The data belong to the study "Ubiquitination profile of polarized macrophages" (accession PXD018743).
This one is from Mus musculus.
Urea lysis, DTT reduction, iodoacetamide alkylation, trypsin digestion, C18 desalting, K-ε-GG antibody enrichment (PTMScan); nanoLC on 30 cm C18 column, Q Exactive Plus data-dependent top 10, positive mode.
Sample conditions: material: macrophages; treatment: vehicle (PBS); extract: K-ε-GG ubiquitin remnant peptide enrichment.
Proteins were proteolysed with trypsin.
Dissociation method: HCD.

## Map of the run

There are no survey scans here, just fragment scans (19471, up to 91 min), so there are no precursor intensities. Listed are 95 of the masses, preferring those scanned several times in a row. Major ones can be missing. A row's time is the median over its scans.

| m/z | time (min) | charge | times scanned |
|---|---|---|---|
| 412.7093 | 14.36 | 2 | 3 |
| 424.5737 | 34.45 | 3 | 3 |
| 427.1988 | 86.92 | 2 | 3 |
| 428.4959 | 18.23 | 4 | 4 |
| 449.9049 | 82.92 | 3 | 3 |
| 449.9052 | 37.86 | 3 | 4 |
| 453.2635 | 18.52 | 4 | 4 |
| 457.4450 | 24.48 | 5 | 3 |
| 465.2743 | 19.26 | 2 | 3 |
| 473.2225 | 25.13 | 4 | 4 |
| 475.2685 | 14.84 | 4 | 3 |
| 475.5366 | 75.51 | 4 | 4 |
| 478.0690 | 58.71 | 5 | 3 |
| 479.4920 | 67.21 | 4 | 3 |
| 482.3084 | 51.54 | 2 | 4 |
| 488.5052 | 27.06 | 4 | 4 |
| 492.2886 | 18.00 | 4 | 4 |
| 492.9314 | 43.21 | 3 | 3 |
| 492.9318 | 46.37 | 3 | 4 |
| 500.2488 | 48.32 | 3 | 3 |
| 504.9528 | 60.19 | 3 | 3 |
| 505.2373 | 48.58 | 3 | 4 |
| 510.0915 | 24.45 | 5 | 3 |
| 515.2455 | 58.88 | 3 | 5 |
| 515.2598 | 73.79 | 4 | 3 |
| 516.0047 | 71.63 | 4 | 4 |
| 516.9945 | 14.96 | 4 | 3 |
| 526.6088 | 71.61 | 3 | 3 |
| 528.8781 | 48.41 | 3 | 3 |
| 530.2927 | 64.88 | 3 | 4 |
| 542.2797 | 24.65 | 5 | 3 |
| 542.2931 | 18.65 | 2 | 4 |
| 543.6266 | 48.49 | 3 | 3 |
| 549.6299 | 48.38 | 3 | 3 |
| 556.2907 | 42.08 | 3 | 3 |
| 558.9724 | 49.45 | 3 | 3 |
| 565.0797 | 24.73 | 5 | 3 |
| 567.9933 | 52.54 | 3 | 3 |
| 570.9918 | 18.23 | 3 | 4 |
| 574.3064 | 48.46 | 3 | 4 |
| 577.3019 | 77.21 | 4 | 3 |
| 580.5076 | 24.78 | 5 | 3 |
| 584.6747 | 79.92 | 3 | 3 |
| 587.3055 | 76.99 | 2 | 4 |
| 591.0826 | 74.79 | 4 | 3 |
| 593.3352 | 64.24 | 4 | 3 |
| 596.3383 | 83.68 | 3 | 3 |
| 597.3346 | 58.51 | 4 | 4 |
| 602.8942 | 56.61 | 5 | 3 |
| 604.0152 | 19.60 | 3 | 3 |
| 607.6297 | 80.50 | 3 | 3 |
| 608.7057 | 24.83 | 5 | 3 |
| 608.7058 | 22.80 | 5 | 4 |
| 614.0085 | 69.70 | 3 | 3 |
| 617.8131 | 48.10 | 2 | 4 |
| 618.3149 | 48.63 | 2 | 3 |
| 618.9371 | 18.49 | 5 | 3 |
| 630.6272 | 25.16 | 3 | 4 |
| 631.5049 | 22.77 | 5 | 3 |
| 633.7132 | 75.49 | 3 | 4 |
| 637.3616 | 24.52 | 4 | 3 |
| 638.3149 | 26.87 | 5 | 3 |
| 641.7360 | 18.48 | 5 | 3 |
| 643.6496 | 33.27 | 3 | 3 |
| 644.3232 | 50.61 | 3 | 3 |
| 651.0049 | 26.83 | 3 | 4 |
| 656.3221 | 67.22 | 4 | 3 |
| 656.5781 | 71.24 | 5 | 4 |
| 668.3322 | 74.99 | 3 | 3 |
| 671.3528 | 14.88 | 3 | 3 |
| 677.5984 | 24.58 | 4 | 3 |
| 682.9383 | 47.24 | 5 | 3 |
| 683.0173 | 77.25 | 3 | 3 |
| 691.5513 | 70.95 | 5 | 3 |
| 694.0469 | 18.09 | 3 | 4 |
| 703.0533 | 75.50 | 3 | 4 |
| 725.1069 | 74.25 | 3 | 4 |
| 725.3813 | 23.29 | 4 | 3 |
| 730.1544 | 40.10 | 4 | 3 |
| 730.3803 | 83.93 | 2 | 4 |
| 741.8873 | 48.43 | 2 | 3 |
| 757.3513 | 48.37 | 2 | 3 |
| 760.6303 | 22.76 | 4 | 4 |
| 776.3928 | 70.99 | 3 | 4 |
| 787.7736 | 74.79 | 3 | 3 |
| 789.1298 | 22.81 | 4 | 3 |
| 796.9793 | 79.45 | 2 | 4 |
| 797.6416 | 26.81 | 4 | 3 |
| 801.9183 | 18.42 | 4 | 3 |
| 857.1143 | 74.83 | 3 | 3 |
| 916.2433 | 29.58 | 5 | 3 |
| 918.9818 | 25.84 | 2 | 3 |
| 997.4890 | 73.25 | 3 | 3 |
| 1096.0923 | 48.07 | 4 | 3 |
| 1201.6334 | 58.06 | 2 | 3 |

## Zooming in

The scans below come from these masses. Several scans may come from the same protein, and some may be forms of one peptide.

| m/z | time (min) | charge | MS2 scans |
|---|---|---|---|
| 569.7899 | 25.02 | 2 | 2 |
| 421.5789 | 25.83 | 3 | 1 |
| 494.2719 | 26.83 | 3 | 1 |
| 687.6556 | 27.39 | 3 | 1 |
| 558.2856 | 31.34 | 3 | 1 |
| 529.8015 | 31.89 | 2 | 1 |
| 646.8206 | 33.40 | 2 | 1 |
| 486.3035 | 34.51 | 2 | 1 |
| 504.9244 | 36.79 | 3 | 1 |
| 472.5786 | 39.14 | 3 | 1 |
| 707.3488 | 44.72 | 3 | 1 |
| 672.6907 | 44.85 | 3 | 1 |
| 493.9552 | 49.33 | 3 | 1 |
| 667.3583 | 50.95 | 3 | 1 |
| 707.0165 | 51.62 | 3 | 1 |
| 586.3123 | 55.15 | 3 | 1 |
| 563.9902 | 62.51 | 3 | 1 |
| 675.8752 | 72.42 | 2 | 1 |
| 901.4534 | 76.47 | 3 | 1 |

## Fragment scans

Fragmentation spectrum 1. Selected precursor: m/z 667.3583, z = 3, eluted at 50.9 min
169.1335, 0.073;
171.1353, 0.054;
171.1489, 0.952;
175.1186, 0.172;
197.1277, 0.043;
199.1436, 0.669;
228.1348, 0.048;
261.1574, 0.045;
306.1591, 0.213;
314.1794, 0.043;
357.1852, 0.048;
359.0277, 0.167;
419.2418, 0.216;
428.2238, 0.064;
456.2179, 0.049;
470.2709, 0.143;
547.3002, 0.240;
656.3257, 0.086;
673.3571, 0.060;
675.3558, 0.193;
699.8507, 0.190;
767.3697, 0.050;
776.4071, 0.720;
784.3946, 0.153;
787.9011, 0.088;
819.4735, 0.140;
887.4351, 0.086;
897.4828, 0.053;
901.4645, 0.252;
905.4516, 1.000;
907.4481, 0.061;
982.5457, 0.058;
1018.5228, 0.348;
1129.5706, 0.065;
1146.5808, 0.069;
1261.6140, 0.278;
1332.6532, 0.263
Matched peaks: 175.12 y1 +R, 306.16 y2 +M, 419.24 y3 +L, 547.30 y4 +Q, 675.36 y5 +Q, 776.41 y6 +T, 905.45 y7 +E, 1018.52 y8 +I, 1146.58 y9 +Q, 1261.61 y10 +D, 1332.65 y11 +A, 787.90 y12^2+ +K(+114.04), 901.46 y14^2+ +LN, 199.14 b2 +VV, 887.44 y7-H2O, 1129.57 y9-NH3, 171.15 a2, 228.13 LN internal, 314.18 K(+114.04)A internal, 357.19 NK(+114.04) internal, 428.22 NK(+114.04)A internal, 470.27 LNK(+114.04) internal
Ranking: {"VVLNK(+114.04)ADQIETQQLMR": "confident"}
From: EH domain-containing protein 1 (Ehd1, Q9WVK4) (or a close relative)

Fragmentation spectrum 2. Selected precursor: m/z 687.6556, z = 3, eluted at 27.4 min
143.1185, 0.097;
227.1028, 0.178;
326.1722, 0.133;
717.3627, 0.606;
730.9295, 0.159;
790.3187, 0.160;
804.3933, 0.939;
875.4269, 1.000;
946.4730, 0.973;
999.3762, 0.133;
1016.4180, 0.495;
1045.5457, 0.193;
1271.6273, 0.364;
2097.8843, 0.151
Matched peaks: 717.36 y5, 804.39 y6 +S, 875.43 y7 +A, 946.47 y8 +A, 1045.55 y9 +V, 1271.63 y11 +PE, 790.32 b8, 1016.42 b10 +PE, 999.38 b10-NH3, 227.10 PE internal, 326.17 PEV internal
Ranking: {"VSTNGSEDPEVAASGENK(+114.04)R": "fairly confident"}
From: E3 ubiquitin-protein ligase Itchy (Itch, Q8C863)

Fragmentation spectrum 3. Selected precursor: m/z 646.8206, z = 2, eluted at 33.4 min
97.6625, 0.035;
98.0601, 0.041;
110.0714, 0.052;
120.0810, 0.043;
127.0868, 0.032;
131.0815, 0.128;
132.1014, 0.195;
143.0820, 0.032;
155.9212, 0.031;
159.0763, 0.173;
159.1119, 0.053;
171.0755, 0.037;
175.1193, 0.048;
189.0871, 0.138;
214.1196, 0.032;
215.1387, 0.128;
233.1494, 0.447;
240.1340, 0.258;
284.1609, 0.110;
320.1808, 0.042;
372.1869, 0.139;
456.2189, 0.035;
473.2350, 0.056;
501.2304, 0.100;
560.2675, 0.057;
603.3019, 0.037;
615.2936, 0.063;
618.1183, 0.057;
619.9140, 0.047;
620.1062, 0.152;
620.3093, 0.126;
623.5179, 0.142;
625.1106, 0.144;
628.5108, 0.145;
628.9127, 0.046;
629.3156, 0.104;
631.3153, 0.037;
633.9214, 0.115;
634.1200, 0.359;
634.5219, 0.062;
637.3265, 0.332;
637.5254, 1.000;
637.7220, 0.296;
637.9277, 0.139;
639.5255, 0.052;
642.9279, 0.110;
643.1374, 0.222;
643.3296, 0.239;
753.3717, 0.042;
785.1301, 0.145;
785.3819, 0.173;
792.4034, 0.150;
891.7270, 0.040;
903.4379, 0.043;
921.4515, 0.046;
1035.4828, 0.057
Matched peaks: 132.10 y1 +L, 233.15 y2 +T, 320.18 y3 +S, 792.40 y6 +K(+114.04)ET, 921.45 y7 +E, 159.08 b2 +AS, 372.19 b4 +VN, 501.23 b5 +E, 215.14 y2-H2O, 903.44 y7-H2O, 240.13 b3-H2O, 131.08 a2, 473.24 a5, 560.27 K(+114.04)ETS internal
Ranking: {"ASVNEK(+114.04)ETSTL": "confident"}
From: Chemerin-like receptor 1 (Cmklr1, P97468)

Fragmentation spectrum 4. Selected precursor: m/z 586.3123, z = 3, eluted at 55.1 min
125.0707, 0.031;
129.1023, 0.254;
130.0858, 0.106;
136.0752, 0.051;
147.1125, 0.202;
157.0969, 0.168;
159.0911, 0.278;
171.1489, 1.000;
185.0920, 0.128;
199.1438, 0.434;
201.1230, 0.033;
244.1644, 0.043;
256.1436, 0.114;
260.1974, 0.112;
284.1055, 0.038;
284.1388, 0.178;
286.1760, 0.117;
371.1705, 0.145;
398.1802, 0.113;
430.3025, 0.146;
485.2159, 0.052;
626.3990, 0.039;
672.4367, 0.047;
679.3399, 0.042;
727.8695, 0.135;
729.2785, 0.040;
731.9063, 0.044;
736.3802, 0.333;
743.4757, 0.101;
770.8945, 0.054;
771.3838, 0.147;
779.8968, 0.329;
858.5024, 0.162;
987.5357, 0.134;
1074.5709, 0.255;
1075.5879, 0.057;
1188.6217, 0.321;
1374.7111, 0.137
Matched peaks: 147.11 y1 +K, 260.20 y2 +I, 430.30 y4 +GL, 672.44 y5 +K(+114.04), 743.48 y6 +A, 858.50 y7 +D, 1074.57 y9 +SE, 1188.62 y10 +N, 1374.71 y11 +W, 736.38 y12^2+ +P, 779.90 y13^2+ +S, 199.14 b2 +VV, 286.18 b3 +S, 129.10 y1-H2O, 130.09 y1-NH3, 679.34 y11-NH3^2+, 727.87 y12-NH3^2+, 770.89 y13-H2O^2+, 771.38 y13-NH3^2+, 171.15 a2, 157.10 SP-CO internal, 185.09 SP internal, 256.14 PW-CO internal, 284.14 PW internal, 371.17 SPW internal, 398.18 PWN internal, 485.22 SPWN internal, 729.28 PWNSED internal, 159.09 immonium W
Ranking: {"VVSPWNSEDAK(+114.04)GLIK": "confident"}
From: Pyruvate dehydrogenase E1 component subunit beta, mitochondrial (Pdhb, Q9D051)

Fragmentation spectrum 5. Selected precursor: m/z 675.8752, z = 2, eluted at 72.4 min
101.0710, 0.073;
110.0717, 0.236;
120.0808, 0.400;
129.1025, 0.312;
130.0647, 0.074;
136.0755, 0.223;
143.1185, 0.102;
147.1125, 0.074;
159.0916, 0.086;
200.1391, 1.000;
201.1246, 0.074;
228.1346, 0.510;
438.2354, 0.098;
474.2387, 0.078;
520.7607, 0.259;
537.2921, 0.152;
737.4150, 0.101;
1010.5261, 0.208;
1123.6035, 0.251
Matched peaks: 147.11 y1 +K, 438.24 y3 +YQ, 737.42 y6 +TVV, 1010.53 y8 +SW, 1123.60 y9 +L, 228.13 b2 +NI, 129.10 y1-H2O, 200.14 a2, 201.12 LS internal, 101.07 immonium Q, 136.08 immonium Y, 159.09 immonium W
Ranking: {"NILSWTVVYQK": "fairly confident"}
From: Alpha-galactosidase A (Gla, P51569)

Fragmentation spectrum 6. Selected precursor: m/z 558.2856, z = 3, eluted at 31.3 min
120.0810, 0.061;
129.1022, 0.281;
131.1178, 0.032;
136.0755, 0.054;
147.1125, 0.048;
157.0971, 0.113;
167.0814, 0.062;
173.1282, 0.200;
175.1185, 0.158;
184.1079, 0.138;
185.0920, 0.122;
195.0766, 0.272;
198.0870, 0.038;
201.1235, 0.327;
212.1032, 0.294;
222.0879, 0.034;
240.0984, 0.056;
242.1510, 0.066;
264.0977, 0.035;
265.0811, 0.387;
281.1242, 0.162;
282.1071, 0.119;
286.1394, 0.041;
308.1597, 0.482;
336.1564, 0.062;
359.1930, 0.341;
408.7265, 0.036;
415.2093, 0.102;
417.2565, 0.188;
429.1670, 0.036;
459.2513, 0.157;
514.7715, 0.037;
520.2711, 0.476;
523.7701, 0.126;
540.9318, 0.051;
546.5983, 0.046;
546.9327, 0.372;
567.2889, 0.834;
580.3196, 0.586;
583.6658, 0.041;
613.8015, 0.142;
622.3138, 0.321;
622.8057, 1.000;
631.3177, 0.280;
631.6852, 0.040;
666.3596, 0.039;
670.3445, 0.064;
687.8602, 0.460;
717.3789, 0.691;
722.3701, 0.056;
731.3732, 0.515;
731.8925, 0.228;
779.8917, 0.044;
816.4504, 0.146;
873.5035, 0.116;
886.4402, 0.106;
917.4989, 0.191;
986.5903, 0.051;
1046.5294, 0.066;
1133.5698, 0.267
Matched peaks: 175.12 y1 +R, 417.26 y2 +K(+114.04), 580.32 y3 +Y, 717.38 y4 +H, 359.19 y4^2+, 816.45 y5 +V, 408.73 y5^2+, 917.50 y6 +T, 459.25 y6^2+, 1046.53 y7 +E, 523.77 y7^2+, 1133.57 y8 +S, 567.29 y8^2+, 631.32 y9^2+ +Q, 687.86 y10^2+ +L, 731.37 y11^2+ +S, 520.27 y12^3+ +P, 212.10 b2 +NP, 514.77 y7-H2O^2+, 622.31 y9-H2O^2+, 622.81 y9-NH3^2+, 722.37 y11-H2O^2+, 195.08 b2-NH3, 281.12 b3-H2O, 282.11 b3-NH3, 184.11 a2, 157.10 PS-CO internal, 167.08 PS-H2O internal, 173.13 SL-CO internal, 185.09 PS internal, 201.12 SL internal, 242.15 LQ internal, 136.08 immonium Y
Ranking: {"NPSLQSETVHYK(+114.04)R": "confident"}
From: E3 ubiquitin-protein ligase MGRN1 (Mgrn1, Q9D074)

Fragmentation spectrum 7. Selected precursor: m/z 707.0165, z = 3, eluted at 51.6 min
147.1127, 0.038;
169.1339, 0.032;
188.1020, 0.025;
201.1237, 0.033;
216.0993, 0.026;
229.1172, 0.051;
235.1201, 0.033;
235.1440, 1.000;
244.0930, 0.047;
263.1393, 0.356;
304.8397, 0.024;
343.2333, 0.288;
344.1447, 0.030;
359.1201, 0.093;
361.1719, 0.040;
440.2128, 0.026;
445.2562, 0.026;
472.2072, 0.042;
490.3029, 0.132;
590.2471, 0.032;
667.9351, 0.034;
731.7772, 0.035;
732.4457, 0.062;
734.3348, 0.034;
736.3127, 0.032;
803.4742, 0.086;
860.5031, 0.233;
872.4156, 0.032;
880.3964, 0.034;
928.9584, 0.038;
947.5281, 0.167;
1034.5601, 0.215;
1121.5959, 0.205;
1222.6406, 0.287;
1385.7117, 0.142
Matched peaks: 147.11 y1 +K, 343.23 y3 +PV, 490.30 y4 +F, 732.45 y5 +K(+114.04), 803.47 y6 +A, 860.50 y7 +G, 947.53 y8 +S, 1034.56 y9 +S, 1121.60 y10 +S, 1222.64 y11 +T, 1385.71 y12 +Y, 872.42 y15^2+ +DDQ, 928.96 y16^2+ +L, 263.14 b2 +YV, 734.33 b6, 880.40 b15-NH3^2+, 235.14 a2, 201.12 LD-CO internal, 216.10 SGA internal, 229.12 LD internal, 244.09 DQ internal, 344.14 LDD internal, 359.12 DDQ internal, 472.21 LDDQ internal
Ranking: {"YVLDDQYTSSSGAK(+114.04)FPVK": "confident"}
From: Tyrosine-protein kinase Tec (Tec, P24604)

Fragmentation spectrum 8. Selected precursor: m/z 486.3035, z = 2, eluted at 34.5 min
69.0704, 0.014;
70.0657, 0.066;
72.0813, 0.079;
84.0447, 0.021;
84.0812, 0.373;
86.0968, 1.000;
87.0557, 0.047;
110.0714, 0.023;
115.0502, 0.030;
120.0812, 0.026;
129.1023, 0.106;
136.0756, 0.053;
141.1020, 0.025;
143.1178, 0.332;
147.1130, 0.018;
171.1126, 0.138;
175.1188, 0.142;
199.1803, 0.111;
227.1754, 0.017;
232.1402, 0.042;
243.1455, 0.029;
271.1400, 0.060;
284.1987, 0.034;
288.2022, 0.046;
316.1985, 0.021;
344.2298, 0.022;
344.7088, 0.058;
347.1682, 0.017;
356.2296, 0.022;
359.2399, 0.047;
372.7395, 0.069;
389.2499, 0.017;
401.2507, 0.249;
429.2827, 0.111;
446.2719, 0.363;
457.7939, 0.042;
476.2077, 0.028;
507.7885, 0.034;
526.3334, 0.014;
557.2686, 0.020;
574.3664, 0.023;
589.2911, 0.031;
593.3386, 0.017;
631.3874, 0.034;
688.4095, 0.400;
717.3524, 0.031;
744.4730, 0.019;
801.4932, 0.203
Matched peaks: 175.12 y1 +R, 288.20 y2 +I, 359.24 y3 +A, 446.27 y4 +S, 688.41 y5 +K(+114.04), 344.71 y5^2+, 801.49 y6 +I, 401.25 y6^2+, 457.79 y7^2+ +L, 171.11 b2 +GL, 284.20 b3 +I, 526.33 b4 +K(+114.04), 143.12 a2, 199.18 LI-CO internal, 227.18 LI internal, 356.23 IK(+114.04) internal, 86.10 immonium L/I
Ranking: {"GLIK(+114.04)SAIR": "confident"}
From: Pyruvate dehydrogenase E1 component subunit beta, mitochondrial (Pdhb, Q9D051)

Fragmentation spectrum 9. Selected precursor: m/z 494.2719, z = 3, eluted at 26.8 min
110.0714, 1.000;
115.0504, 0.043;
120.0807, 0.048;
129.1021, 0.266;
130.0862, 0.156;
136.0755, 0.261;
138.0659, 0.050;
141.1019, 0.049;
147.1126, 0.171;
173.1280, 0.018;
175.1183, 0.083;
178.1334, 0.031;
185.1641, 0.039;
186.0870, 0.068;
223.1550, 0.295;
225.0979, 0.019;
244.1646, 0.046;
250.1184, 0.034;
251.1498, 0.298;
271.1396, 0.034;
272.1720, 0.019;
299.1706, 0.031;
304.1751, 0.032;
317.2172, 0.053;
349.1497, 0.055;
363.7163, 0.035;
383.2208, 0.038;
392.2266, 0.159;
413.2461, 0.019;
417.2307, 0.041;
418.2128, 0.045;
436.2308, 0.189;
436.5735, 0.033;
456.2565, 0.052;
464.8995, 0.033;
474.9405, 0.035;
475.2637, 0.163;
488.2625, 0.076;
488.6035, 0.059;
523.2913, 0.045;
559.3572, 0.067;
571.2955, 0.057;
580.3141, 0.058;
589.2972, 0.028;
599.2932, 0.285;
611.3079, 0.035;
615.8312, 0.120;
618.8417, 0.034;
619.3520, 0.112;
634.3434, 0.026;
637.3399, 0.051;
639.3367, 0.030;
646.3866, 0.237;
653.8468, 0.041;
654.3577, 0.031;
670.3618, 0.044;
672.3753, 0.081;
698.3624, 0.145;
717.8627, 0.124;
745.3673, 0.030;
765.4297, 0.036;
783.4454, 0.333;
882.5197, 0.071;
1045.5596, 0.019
Matched peaks: 147.11 y1 +K, 317.22 y3 +GL, 559.36 y4 +K(+114.04), 646.39 y5 +S, 783.45 y6 +H, 392.23 y6^2+, 882.52 y7 +V, 523.29 y8^2+ +Y, 580.31 y9^2+ +N, 615.83 y10^2+ +A, 672.38 y11^2+ +L, 251.15 b2 +HL, 436.23 b4 +AN, 599.29 b5 +Y, 698.36 b6 +V, 418.21 b7^2+ +H, 611.31 b10^2+ +SK(+114.04)G, 129.10 y1-H2O, 130.09 y1-NH3, 765.43 y6-H2O, 383.22 y6-H2O^2+, 304.18 b3-H2O, 223.16 a2, 571.30 a5, 670.36 a6, 488.26 p-H2O^3+, 186.09 AN internal, 225.10 HS internal, 299.17 LAN internal, 349.15 ANY internal, 110.07 immonium H, 136.08 immonium Y
Ranking: {"HLANYVHSK(+114.04)GLK": "confident"}
From: Alpha-galactosidase A (Gla, P51569)

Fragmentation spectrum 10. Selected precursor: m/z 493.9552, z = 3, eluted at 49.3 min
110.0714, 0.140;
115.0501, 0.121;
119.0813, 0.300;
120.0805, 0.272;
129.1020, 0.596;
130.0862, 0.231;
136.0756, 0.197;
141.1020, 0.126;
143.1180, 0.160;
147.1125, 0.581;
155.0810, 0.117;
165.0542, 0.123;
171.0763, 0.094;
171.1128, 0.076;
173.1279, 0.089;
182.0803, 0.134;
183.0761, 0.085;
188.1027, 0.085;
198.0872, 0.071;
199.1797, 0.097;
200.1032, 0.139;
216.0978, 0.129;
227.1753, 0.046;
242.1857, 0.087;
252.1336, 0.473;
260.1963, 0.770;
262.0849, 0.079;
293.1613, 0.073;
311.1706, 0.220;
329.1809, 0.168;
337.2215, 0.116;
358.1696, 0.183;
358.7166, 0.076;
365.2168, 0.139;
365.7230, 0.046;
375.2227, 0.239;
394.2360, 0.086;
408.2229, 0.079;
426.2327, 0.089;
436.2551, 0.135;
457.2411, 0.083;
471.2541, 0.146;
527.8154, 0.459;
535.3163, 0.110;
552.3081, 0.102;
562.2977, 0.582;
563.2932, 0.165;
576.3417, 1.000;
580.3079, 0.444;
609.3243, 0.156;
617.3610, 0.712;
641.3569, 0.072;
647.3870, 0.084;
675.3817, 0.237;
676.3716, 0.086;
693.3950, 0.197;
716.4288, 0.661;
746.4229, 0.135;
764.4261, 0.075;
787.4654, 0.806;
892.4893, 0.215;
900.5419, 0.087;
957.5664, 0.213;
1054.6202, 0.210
Matched peaks: 147.11 y1 +K, 260.20 y2 +L, 375.22 y3 +D, 617.36 y4 +K(+114.04), 716.43 y5 +V, 358.72 y5^2+, 787.47 y6 +A, 394.24 y6^2+, 900.54 y7 +L, 957.57 y8 +G, 1054.62 y9 +P, 527.82 y9^2+, 576.34 y10^2+ +P, 216.10 b2 +QS, 329.18 b3 +L, 426.23 b4 +P, 580.31 b6 +PG, 693.40 b7 +L, 764.43 b8 +A, 129.10 y1-H2O, 130.09 y1-NH3, 242.19 y2-H2O, 198.09 b2-H2O, 311.17 b3-H2O, 408.22 b4-H2O, 562.30 b6-H2O, 675.38 b7-H2O, 676.37 b7-NH3, 746.42 b8-H2O, 188.10 a2, 143.12 GL-CO internal, 155.08 PG internal, 171.11 GL internal, 252.13 PPG internal, 358.17 K(+114.04)D internal, 365.22 LPPG internal, 436.26 PPGLA internal, 457.24 VK(+114.04)D internal, 471.25 K(+114.04)DL internal
Ranking: {"QSLPPGLAVK(+114.04)DLK": "confident"}
From: Large ribosomal subunit protein eL38 (Rpl38, Q9JJI8)

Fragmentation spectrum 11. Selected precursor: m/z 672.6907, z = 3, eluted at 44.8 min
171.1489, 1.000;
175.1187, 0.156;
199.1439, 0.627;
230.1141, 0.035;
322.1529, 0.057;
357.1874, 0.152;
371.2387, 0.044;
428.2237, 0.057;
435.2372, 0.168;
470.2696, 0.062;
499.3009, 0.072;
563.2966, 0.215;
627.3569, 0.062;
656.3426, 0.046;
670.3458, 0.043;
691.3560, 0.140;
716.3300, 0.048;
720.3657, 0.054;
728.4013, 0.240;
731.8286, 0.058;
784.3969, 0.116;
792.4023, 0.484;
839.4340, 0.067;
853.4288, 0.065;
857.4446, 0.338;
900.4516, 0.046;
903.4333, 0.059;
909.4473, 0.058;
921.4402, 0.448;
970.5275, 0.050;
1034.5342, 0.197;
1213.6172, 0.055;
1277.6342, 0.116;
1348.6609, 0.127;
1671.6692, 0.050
Against scan 1, this peptide measures about 16.00 Da heavier. Recurring here: scan 1's b2 and y1. Shifted by that mass: scan 1's y2 to 322.15, y3 to 435.24, y4 to 563.30, y5 to 691.36, y6 to 792.40.
Matched peaks: 175.12 y1 +R, 322.15 y2 +M(+15.99), 435.24 y3 +L, 563.30 y4 +Q, 691.36 y5 +Q, 792.40 y6 +T, 921.44 y7 +E, 1034.53 y8 +I, 1277.63 y10 +DQ, 1348.66 y11 +A, 909.45 y14^2+ +LNK(+114.04), 199.14 b2 +VV, 371.24 y3-CH4SO, 499.30 y4-CH4SO, 627.36 y5-CH4SO, 728.40 y6-CH4SO, 857.44 y7-CH4SO, 903.43 y7-H2O, 970.53 y8-CH4SO, 1213.62 y10-CH4SO, 900.45 y14-H2O^2+, 839.43 b14-NH3^2+, 171.15 a2, 230.11 TQ internal, 357.19 NK(+114.04) internal, 428.22 NK(+114.04)A internal, 470.27 LNK(+114.04) internal
Ranking: {"VVLNK(+114.04)ADQIETQQLM(+15.99)R": "confident"}
From: EH domain-containing protein 1 (Ehd1, Q9WVK4) (or a close relative)

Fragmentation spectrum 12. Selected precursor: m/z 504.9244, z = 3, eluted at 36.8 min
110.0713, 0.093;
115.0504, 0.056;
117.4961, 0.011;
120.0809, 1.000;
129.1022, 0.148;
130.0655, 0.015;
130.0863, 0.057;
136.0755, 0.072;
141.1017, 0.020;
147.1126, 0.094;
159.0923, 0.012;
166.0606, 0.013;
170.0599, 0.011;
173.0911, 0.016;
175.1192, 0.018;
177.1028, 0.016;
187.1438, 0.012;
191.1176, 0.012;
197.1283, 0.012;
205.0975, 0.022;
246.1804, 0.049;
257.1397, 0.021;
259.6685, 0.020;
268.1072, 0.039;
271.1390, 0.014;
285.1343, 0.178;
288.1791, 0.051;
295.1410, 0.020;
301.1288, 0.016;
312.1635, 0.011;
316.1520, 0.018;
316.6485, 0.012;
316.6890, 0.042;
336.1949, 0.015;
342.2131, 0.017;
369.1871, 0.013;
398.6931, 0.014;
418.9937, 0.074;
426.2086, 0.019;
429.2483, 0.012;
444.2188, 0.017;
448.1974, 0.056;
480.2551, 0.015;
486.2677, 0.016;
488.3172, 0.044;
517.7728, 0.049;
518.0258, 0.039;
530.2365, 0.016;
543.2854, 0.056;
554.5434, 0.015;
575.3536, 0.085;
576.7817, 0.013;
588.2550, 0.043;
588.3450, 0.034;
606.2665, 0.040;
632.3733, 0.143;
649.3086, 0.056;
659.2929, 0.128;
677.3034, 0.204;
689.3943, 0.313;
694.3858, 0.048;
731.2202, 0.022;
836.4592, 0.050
Matched peaks: 147.11 y1 +K, 246.18 y2 +V, 488.32 y3 +K(+114.04), 575.35 y4 +S, 288.18 y4^2+, 632.37 y5 +G, 316.69 y5^2+, 689.39 y6 +G, 836.46 y7 +F, 285.13 b2 +FH, 448.20 b3 +Y, 606.27 b5 +GT, 677.30 b6 +A, 129.10 y1-H2O, 130.09 y1-NH3, 336.19 y6-H2O^2+, 588.26 b5-H2O, 659.29 b6-H2O, 257.14 a2, 649.31 a6, 115.05 GG internal, 173.09 TA internal, 177.10 FG-CO internal, 205.10 FG internal, 301.13 HY internal, 342.21 K(+114.04)V internal, 429.25 SK(+114.04)V internal, 444.22 GGSK(+114.04) internal, 486.27 GSK(+114.04)V internal, 110.07 immonium H, 120.08 immonium F, 136.08 immonium Y
Ranking: {"FHYGTAFGGSK(+114.04)VK": "confident"}
From: DNA-directed RNA polymerase III subunit RPC2 (Polr3b, P59470)

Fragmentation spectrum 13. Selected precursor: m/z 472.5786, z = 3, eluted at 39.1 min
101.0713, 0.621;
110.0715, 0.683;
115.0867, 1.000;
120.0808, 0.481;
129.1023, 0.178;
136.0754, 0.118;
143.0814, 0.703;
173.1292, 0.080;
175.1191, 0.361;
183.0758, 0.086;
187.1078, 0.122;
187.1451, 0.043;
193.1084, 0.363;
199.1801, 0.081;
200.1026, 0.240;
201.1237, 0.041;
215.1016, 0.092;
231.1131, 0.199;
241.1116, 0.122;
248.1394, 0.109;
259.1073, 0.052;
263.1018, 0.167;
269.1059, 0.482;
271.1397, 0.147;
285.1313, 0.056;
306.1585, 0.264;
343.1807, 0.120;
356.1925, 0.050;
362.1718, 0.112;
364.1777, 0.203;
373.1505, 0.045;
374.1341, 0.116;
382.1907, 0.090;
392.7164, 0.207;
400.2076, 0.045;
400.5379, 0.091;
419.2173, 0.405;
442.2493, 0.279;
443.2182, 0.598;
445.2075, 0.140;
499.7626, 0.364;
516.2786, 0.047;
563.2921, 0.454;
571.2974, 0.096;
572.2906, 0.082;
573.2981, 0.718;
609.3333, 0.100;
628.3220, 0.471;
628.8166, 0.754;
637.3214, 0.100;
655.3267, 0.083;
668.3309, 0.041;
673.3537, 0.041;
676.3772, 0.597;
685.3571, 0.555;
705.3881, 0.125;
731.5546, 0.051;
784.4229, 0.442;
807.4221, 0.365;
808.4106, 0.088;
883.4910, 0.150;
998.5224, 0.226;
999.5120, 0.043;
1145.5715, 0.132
Matched peaks: 175.12 y1 +R, 306.16 y2 +M, 443.22 y3 +H, 685.36 y4 +K(+114.04), 343.18 y4^2+, 784.42 y5 +V, 392.72 y5^2+, 883.49 y6 +V, 442.25 y6^2+, 998.52 y7 +D, 499.76 y7^2+, 573.30 y8^2+ +F, 637.32 y9^2+ +Q, 143.08 b2 +AA, 271.14 b3 +Q, 668.33 y4-NH3, 628.32 y9-H2O^2+, 628.82 y9-NH3^2+, 115.09 a2, 187.11 DV-CO internal, 200.10 AQ internal, 215.10 DV internal, 241.11 HM-CO internal, 263.10 FD internal, 269.11 HM internal, 362.17 FDV internal, 101.07 immonium Q, 110.07 immonium H, 120.08 immonium F
Ranking: {"AAQFDVVK(+114.04)HMR": "confident"}
From: DNA-directed RNA polymerase III subunit RPC2 (Polr3b, P59470)

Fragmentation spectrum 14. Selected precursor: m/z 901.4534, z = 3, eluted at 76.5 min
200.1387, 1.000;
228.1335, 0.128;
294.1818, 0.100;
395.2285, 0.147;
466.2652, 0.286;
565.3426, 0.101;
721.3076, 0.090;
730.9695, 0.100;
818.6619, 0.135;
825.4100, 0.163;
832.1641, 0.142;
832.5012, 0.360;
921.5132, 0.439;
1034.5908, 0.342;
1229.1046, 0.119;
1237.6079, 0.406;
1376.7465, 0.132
Matched peaks: 294.18 y2 +FK, 395.23 y3 +T, 466.27 y4 +A, 921.51 y7 +NK(+114.04)V, 1034.59 y8 +I, 1376.75 y11 +ENV, 1237.61 y21^2+, 825.41 y21^3+, 228.13 b2 +NL, 1229.10 y21-NH3^2+, 200.14 a2
Ranking: {"NLPENENNETGLENVINK(+114.04)VATFK via the M+1 peak": "fairly confident"}
From: E3 ubiquitin-protein ligase UBR1 (Ubr1, O70481)

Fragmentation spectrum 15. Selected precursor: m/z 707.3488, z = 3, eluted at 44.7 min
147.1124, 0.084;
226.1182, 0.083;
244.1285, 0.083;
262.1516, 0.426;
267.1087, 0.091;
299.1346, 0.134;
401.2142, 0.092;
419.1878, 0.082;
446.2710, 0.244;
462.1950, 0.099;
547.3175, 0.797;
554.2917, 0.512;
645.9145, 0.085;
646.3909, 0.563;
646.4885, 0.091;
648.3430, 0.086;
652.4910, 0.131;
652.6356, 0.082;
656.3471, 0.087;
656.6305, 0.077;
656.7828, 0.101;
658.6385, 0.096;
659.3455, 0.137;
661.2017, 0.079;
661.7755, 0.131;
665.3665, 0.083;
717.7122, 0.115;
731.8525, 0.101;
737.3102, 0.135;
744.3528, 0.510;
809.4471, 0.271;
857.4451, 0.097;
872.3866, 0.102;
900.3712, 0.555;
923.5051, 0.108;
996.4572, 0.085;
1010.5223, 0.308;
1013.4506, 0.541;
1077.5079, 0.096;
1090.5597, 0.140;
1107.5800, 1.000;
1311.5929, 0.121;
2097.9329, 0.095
Matched peaks: 147.11 y1 +K, 446.27 y3 +GK(+114.04), 547.32 y4 +T, 646.39 y5 +V, 809.45 y6 +Y, 923.51 y7 +N, 1010.52 y8 +S, 1107.58 y9 +P, 554.29 y9^2+, 244.13 b2 +DK, 737.31 b7, 900.37 b8 +Y, 1013.45 b9 +I, 1311.59 b12 +PSN, 1090.56 y9-NH3, 226.12 b2-H2O, 299.13 PSN internal, 401.21 TGK(+114.04) internal, 462.20 PSNY internal
Ranking: {"DKYGSEGYIPSNYVTGK(+114.04)K": "confident"}
From: Tyrosine-protein kinase Tec (Tec, P24604)

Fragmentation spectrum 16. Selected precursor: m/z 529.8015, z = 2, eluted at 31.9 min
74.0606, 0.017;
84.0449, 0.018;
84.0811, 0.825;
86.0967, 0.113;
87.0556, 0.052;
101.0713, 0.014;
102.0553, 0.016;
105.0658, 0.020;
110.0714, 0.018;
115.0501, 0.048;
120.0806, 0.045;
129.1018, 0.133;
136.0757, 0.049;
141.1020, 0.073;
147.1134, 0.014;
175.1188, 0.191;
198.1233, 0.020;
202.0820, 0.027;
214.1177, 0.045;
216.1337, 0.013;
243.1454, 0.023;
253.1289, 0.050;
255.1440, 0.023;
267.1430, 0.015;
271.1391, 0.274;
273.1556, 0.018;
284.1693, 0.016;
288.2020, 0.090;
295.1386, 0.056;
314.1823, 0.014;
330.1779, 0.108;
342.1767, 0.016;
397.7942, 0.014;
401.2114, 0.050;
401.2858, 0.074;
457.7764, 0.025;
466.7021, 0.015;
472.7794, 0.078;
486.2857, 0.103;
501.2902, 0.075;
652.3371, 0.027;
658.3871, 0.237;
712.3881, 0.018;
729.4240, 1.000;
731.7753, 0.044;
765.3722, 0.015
Matched peaks: 175.12 y1 +R, 288.20 y2 +L, 401.29 y3 +L, 658.39 y5 +EQ, 729.42 y6 +A, 486.29 y7^2+ +K(+114.04), 330.18 b2 +SK(+114.04), 401.21 b3 +A, 314.18 K(+114.04)A internal, 84.04 immonium E-H2O, 86.10 immonium L/I, 101.07 immonium Q, 102.06 immonium E
Ranking: {"SK(+114.04)AEQLLR": "confident"}
From: Tyrosine-protein kinase Tec (Tec, P24604)

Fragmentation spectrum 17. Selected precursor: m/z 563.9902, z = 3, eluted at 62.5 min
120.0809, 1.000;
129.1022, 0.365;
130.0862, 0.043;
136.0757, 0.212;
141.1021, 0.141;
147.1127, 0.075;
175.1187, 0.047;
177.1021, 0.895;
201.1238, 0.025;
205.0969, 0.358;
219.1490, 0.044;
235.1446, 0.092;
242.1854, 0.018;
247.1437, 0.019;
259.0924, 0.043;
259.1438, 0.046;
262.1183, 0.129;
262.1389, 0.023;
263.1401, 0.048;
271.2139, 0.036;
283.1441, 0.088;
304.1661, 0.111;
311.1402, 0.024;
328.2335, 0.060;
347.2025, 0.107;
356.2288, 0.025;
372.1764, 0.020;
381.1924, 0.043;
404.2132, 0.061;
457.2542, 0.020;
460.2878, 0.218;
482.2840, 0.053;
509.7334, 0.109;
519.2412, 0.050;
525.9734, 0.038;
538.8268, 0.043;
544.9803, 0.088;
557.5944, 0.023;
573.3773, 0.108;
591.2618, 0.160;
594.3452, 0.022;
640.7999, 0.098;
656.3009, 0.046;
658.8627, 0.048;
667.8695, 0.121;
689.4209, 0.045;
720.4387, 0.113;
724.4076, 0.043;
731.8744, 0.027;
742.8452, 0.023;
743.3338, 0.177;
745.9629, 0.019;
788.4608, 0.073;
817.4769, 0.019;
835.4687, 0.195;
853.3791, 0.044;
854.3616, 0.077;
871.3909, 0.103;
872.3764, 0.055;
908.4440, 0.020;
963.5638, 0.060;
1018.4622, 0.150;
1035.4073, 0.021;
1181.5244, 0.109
Matched peaks: 175.12 y1 +R, 347.20 y3 +TA, 460.29 y4 +L, 573.38 y5 +L, 720.44 y6 +F, 835.47 y7 +D, 963.56 y8 +K, 482.28 y8^2+, 538.83 y9^2+ +I, 667.87 y11^2+ +EE, 724.41 y12^2+ +I, 356.23 b2 +K(+114.04)I, 594.35 y10-H2O^2+, 658.86 y11-H2O^2+, 328.23 a2, 372.18 IEE internal, 120.08 immonium F
Ranking: {"K(+114.04)IEEIKDFLLTAR": "confident"}
From: Large ribosomal subunit protein eL38 (Rpl38, Q9JJI8)

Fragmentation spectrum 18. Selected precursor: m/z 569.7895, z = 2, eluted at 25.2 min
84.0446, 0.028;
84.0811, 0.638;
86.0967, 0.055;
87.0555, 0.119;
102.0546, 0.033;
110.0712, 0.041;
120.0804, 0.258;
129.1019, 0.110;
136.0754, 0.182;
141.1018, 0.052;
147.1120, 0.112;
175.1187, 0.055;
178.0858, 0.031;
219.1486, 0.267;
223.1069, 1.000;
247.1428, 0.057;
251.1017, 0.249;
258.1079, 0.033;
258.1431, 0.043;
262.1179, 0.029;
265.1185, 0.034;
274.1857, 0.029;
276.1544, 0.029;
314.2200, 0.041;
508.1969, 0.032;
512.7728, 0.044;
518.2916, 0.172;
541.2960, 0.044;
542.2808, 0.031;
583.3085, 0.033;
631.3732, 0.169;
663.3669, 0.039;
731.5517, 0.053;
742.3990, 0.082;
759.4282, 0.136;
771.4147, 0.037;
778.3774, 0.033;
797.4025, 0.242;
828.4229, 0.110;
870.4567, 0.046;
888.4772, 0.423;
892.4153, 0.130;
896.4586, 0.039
Matched peaks: 147.11 y1 +K, 276.15 y2 +E, 518.29 y3 +K(+114.04), 631.37 y4 +L, 759.43 y5 +Q, 888.48 y6 +E, 251.10 b2 +SY, 508.20 b4 +EQ, 129.10 y1-H2O, 258.14 y2-H2O, 742.40 y5-NH3, 870.46 y6-H2O, 223.11 a2, 258.11 EQ internal, 84.04 immonium E-H2O, 84.08 immonium K-NH3, 86.10 immonium L/I, 102.05 immonium E, 136.08 immonium Y
Ranking: {"SYEQLK(+114.04)EK": "confident"}
From: E3 ubiquitin-protein ligase Itchy (Itch, Q8C863) (or a close relative)

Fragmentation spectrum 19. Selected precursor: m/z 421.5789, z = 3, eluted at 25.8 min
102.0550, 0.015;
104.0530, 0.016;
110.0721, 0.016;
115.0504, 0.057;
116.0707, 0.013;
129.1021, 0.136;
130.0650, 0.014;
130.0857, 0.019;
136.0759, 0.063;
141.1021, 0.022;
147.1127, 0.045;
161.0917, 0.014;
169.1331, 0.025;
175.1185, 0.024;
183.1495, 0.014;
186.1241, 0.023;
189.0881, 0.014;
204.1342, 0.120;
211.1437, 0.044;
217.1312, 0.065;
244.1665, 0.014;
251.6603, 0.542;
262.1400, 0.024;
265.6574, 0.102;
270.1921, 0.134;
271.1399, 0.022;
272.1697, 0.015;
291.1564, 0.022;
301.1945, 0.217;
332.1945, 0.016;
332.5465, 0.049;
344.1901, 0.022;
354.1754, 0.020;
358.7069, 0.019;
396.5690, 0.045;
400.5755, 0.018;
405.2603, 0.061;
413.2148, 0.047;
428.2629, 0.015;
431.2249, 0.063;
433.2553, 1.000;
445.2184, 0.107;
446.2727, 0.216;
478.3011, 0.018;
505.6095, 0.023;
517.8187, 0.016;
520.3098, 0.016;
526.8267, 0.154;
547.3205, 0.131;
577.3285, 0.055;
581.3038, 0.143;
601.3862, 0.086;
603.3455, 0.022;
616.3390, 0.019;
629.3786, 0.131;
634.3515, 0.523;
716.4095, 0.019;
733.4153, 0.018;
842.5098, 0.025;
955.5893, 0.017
Matched peaks: 147.11 y1 +K, 204.13 y2 +G, 446.27 y3 +K(+114.04), 547.32 y4 +T, 634.35 y5 +S, 733.42 y6 +V, 270.19 b2 +LR, 433.26 b3 +Y, 217.13 b3^2+, 265.66 b4^2+ +P, 629.38 b5 +V, 716.41 b6 +S, 358.71 b6^2+, 129.10 y1-H2O, 130.09 y1-NH3, 186.12 y2-H2O, 428.26 y3-H2O, 616.34 y5-H2O, 405.26 a3, 161.09 ST-CO internal, 189.09 ST internal, 344.19 TK(+114.04) internal, 413.21 STK(+114.04)-H2O internal, 431.22 STK(+114.04) internal, 136.08 immonium Y
Ranking: {"LRYPVSTK(+114.04)GK": "confident"}
From: Tyrosine-protein kinase Tec (Tec, P24604)

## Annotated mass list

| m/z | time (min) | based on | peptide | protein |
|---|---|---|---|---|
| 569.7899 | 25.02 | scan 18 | SYEQLK(+114.04)EK | Itch (or a close relative) |
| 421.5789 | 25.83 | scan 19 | LRYPVSTK(+114.04)GK | Tec |
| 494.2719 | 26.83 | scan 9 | HLANYVHSK(+114.04)GLK | Gla |
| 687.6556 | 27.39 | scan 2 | VSTNGSEDPEVAASGENK(+114.04)R | Itch |
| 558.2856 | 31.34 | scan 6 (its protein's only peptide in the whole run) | NPSLQSETVHYK(+114.04)R | Mgrn1 (rests on one peptide) |
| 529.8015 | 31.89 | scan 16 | SK(+114.04)AEQLLR | Tec |
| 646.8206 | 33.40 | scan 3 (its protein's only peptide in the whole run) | ASVNEK(+114.04)ETSTL | Cmklr1 (rests on one peptide) |
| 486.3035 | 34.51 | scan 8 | GLIK(+114.04)SAIR | Pdhb |
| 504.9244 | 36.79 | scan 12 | FHYGTAFGGSK(+114.04)VK | Polr3b |
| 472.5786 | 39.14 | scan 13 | AAQFDVVK(+114.04)HMR | Polr3b |
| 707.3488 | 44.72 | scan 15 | DKYGSEGYIPSNYVTGK(+114.04)K | Tec |
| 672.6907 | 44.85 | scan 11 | VVLNK(+114.04)ADQIETQQLM(+15.99)R | Ehd1 (or a close relative) |
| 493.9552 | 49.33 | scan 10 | QSLPPGLAVK(+114.04)DLK | Rpl38 |
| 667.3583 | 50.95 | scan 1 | VVLNK(+114.04)ADQIETQQLMR | Ehd1 (or a close relative) |
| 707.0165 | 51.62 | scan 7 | YVLDDQYTSSSGAK(+114.04)FPVK | Tec |
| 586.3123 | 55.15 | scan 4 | VVSPWNSEDAK(+114.04)GLIK | Pdhb |
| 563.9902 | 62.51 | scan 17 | K(+114.04)IEEIKDFLLTAR | Rpl38 |
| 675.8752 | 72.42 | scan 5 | NILSWTVVYQK | Gla |
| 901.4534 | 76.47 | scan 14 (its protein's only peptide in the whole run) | NLPENENNETGLENVINK(+114.04)VATFK via the M+1 peak | Ubr1 (rests on one peptide) |

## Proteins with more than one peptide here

- Scans 2 and 18: 2 peptides of E3 ubiquitin-protein ligase Itchy (Itch, Q8C863). These scans cover residues 175-193 and 843-850 of its 864 residues. 1 of the peptides could also come from a close relative.
- Scans 4 and 8: 2 peptides of Pyruvate dehydrogenase E1 component subunit beta, mitochondrial (Pdhb, Q9D051). These scans cover residues 174-192 of its 359 residues.
- Scans 5 and 9: 2 peptides of Alpha-galactosidase A (Gla, P51569). These scans cover residues 119-130 and 241-251 of its 419 residues.
- Scans 7, 15, 16 and 19: 4 peptides of Tyrosine-protein kinase Tec (Tec, P24604). These scans cover residues 220-237, 254-261, 340-349 and 512-529 of its 630 residues.
- Scans 10 and 17: 2 peptides of Large ribosomal subunit protein eL38 (Rpl38, Q9JJI8). These scans cover residues 4-16 and 58-70 of its 70 residues.
- Scans 12 and 13: 2 peptides of DNA-directed RNA polymerase III subunit RPC2 (Polr3b, P59470). These scans cover residues 397-407 and 958-970 of its 1133 residues.